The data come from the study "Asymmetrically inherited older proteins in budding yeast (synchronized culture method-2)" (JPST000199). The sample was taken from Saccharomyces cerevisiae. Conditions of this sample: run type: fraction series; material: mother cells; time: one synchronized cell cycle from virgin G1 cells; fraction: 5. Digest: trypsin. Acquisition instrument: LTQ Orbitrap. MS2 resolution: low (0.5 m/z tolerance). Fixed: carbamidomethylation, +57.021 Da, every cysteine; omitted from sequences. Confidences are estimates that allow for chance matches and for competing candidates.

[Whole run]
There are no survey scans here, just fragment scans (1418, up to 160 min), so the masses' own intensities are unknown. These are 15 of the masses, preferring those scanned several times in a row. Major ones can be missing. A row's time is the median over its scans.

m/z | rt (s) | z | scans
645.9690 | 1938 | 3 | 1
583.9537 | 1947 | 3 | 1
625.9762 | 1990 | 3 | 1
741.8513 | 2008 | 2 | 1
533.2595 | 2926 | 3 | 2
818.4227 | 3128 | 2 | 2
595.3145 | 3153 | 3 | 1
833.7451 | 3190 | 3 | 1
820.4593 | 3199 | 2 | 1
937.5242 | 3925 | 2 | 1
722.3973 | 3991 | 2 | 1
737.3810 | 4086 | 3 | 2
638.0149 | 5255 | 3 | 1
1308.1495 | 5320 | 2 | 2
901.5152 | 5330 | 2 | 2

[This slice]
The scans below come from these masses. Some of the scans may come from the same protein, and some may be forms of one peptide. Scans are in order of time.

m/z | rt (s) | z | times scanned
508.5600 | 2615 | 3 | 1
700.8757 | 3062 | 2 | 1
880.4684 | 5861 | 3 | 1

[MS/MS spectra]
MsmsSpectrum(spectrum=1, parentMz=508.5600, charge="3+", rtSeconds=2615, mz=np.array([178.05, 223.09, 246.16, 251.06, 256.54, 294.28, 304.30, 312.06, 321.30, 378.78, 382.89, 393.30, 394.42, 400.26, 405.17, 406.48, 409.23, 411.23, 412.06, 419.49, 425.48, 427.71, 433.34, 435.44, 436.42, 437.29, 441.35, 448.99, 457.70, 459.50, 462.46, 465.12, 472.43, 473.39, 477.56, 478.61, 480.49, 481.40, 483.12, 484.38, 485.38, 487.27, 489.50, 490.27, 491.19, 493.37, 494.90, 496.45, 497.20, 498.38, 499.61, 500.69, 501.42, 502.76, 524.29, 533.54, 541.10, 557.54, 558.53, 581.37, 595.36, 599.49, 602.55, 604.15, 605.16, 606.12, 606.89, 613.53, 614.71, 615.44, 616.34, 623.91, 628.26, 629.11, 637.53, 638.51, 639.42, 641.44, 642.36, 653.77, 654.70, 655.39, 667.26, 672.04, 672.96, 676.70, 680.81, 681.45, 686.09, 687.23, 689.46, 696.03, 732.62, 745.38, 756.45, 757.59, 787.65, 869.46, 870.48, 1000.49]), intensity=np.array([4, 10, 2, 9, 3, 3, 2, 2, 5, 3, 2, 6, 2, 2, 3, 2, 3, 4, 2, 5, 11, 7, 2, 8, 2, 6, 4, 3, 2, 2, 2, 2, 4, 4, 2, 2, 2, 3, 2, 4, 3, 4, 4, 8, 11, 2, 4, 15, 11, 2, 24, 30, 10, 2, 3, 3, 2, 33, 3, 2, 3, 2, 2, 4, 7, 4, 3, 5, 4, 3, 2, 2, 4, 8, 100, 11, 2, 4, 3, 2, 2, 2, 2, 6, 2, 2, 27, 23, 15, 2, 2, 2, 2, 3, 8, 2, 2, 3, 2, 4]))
Fragment ions: y2 +ER at 304.30; y3 +H at 441.35; y5 +EA at 641.44; y6 +D at 756.45; y7 +I at 869.46; y8 +M at 1000.49; y8^2 at 500.69; y9^2 +I at 557.54; y10^2 +C at 637.53; y10^3 at 425.48; y11^2 +S at 680.81; b2 +YS at 251.06; b3 +C at 411.23; b4 +I at 524.29; a2 at 223.09; y6 iso1 at 757.59
Best candidate: YSCIMIDEAHER, probability 99%

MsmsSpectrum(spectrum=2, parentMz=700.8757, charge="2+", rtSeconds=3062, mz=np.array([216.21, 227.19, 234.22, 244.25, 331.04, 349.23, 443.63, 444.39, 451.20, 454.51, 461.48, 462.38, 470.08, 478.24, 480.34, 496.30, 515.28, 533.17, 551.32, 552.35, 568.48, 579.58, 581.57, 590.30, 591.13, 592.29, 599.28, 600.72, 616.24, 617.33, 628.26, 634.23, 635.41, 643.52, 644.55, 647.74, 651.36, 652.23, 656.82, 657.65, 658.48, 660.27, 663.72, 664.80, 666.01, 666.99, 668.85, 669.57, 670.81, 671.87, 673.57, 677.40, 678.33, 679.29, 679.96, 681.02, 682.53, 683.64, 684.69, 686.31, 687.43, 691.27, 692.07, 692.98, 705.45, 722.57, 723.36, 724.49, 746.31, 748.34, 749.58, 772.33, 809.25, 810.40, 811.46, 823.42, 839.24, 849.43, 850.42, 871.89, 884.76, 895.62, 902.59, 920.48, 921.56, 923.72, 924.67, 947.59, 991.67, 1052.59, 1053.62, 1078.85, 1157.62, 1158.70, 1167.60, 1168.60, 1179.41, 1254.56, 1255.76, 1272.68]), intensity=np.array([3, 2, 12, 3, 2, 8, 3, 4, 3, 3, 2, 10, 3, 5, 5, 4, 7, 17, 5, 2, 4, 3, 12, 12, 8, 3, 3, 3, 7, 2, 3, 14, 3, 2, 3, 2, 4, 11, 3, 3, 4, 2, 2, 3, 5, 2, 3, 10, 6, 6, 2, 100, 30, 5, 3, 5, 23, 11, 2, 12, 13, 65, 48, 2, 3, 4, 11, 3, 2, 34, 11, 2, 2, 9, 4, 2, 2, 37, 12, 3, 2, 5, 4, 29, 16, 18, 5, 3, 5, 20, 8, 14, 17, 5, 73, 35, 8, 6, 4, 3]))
Fragment ions: y2 +SK at 234.22; y3 +D at 349.23; y4 +E at 478.24; y10 at 1157.62; b2 +SR at 244.25; b5 +PLN at 568.48; b7 +EI at 810.40; b8^2 +L at 462.38; b9 +E at 1052.59; b10 +D at 1167.60; b11 +S at 1254.56; y6-H2O at 686.31; y6-NH3 at 687.43; b2-NH3 at 227.19; b5-NH3 at 551.32; b5-NH3 iso1 at 552.35; b7 iso1 at 811.46; b9 iso1 at 1053.62; y10 iso1 at 1158.70; b10 iso1 at 1168.60; b11 iso1 at 1255.76
Best candidate: SRPLNEILEDSK, probability 99%

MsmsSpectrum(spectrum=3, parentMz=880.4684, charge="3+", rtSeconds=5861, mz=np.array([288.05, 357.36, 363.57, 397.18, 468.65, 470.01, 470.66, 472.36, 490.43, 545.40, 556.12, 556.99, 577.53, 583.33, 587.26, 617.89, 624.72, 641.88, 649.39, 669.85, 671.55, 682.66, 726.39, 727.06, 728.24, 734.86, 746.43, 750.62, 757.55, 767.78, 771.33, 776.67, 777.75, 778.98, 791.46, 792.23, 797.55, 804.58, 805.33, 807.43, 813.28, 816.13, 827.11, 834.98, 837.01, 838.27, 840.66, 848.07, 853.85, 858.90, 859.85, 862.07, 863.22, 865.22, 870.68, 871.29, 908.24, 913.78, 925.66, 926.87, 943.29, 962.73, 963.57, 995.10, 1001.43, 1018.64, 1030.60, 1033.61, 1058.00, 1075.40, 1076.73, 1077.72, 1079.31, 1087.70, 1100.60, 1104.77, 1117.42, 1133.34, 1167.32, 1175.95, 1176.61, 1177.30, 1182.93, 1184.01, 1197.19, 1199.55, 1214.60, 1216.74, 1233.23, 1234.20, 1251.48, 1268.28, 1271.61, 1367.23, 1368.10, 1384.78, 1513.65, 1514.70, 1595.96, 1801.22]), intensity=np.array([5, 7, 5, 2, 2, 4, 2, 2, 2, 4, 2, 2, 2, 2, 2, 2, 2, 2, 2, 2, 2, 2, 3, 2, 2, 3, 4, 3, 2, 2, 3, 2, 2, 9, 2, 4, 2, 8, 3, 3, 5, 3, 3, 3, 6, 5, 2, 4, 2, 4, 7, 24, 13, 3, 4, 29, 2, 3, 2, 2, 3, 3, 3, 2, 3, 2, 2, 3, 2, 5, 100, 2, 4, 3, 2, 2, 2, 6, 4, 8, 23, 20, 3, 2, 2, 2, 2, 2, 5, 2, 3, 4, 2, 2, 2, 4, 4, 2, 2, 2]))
Fragment ions: none
Best candidate: unidentified

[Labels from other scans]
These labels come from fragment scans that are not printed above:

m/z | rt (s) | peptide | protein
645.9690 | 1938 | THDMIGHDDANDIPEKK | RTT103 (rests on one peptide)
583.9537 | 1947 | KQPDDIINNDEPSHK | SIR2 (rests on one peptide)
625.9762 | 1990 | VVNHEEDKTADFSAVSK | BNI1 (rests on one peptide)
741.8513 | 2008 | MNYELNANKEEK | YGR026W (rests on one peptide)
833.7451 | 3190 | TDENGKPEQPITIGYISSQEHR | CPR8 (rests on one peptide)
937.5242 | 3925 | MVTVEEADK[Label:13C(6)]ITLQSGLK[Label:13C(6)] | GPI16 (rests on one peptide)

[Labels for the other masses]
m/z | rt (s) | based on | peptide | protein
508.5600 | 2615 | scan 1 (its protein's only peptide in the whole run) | YSCIMIDEAHER | PRP2 (rests on one peptide)
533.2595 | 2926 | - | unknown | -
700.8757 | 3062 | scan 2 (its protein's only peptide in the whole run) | SRPLNEILEDSK | VPS27 (rests on one peptide)
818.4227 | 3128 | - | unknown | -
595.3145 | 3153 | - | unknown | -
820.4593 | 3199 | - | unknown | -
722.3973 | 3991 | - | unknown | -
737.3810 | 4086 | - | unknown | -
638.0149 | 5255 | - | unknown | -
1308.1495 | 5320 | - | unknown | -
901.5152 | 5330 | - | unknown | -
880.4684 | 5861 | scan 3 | unknown | -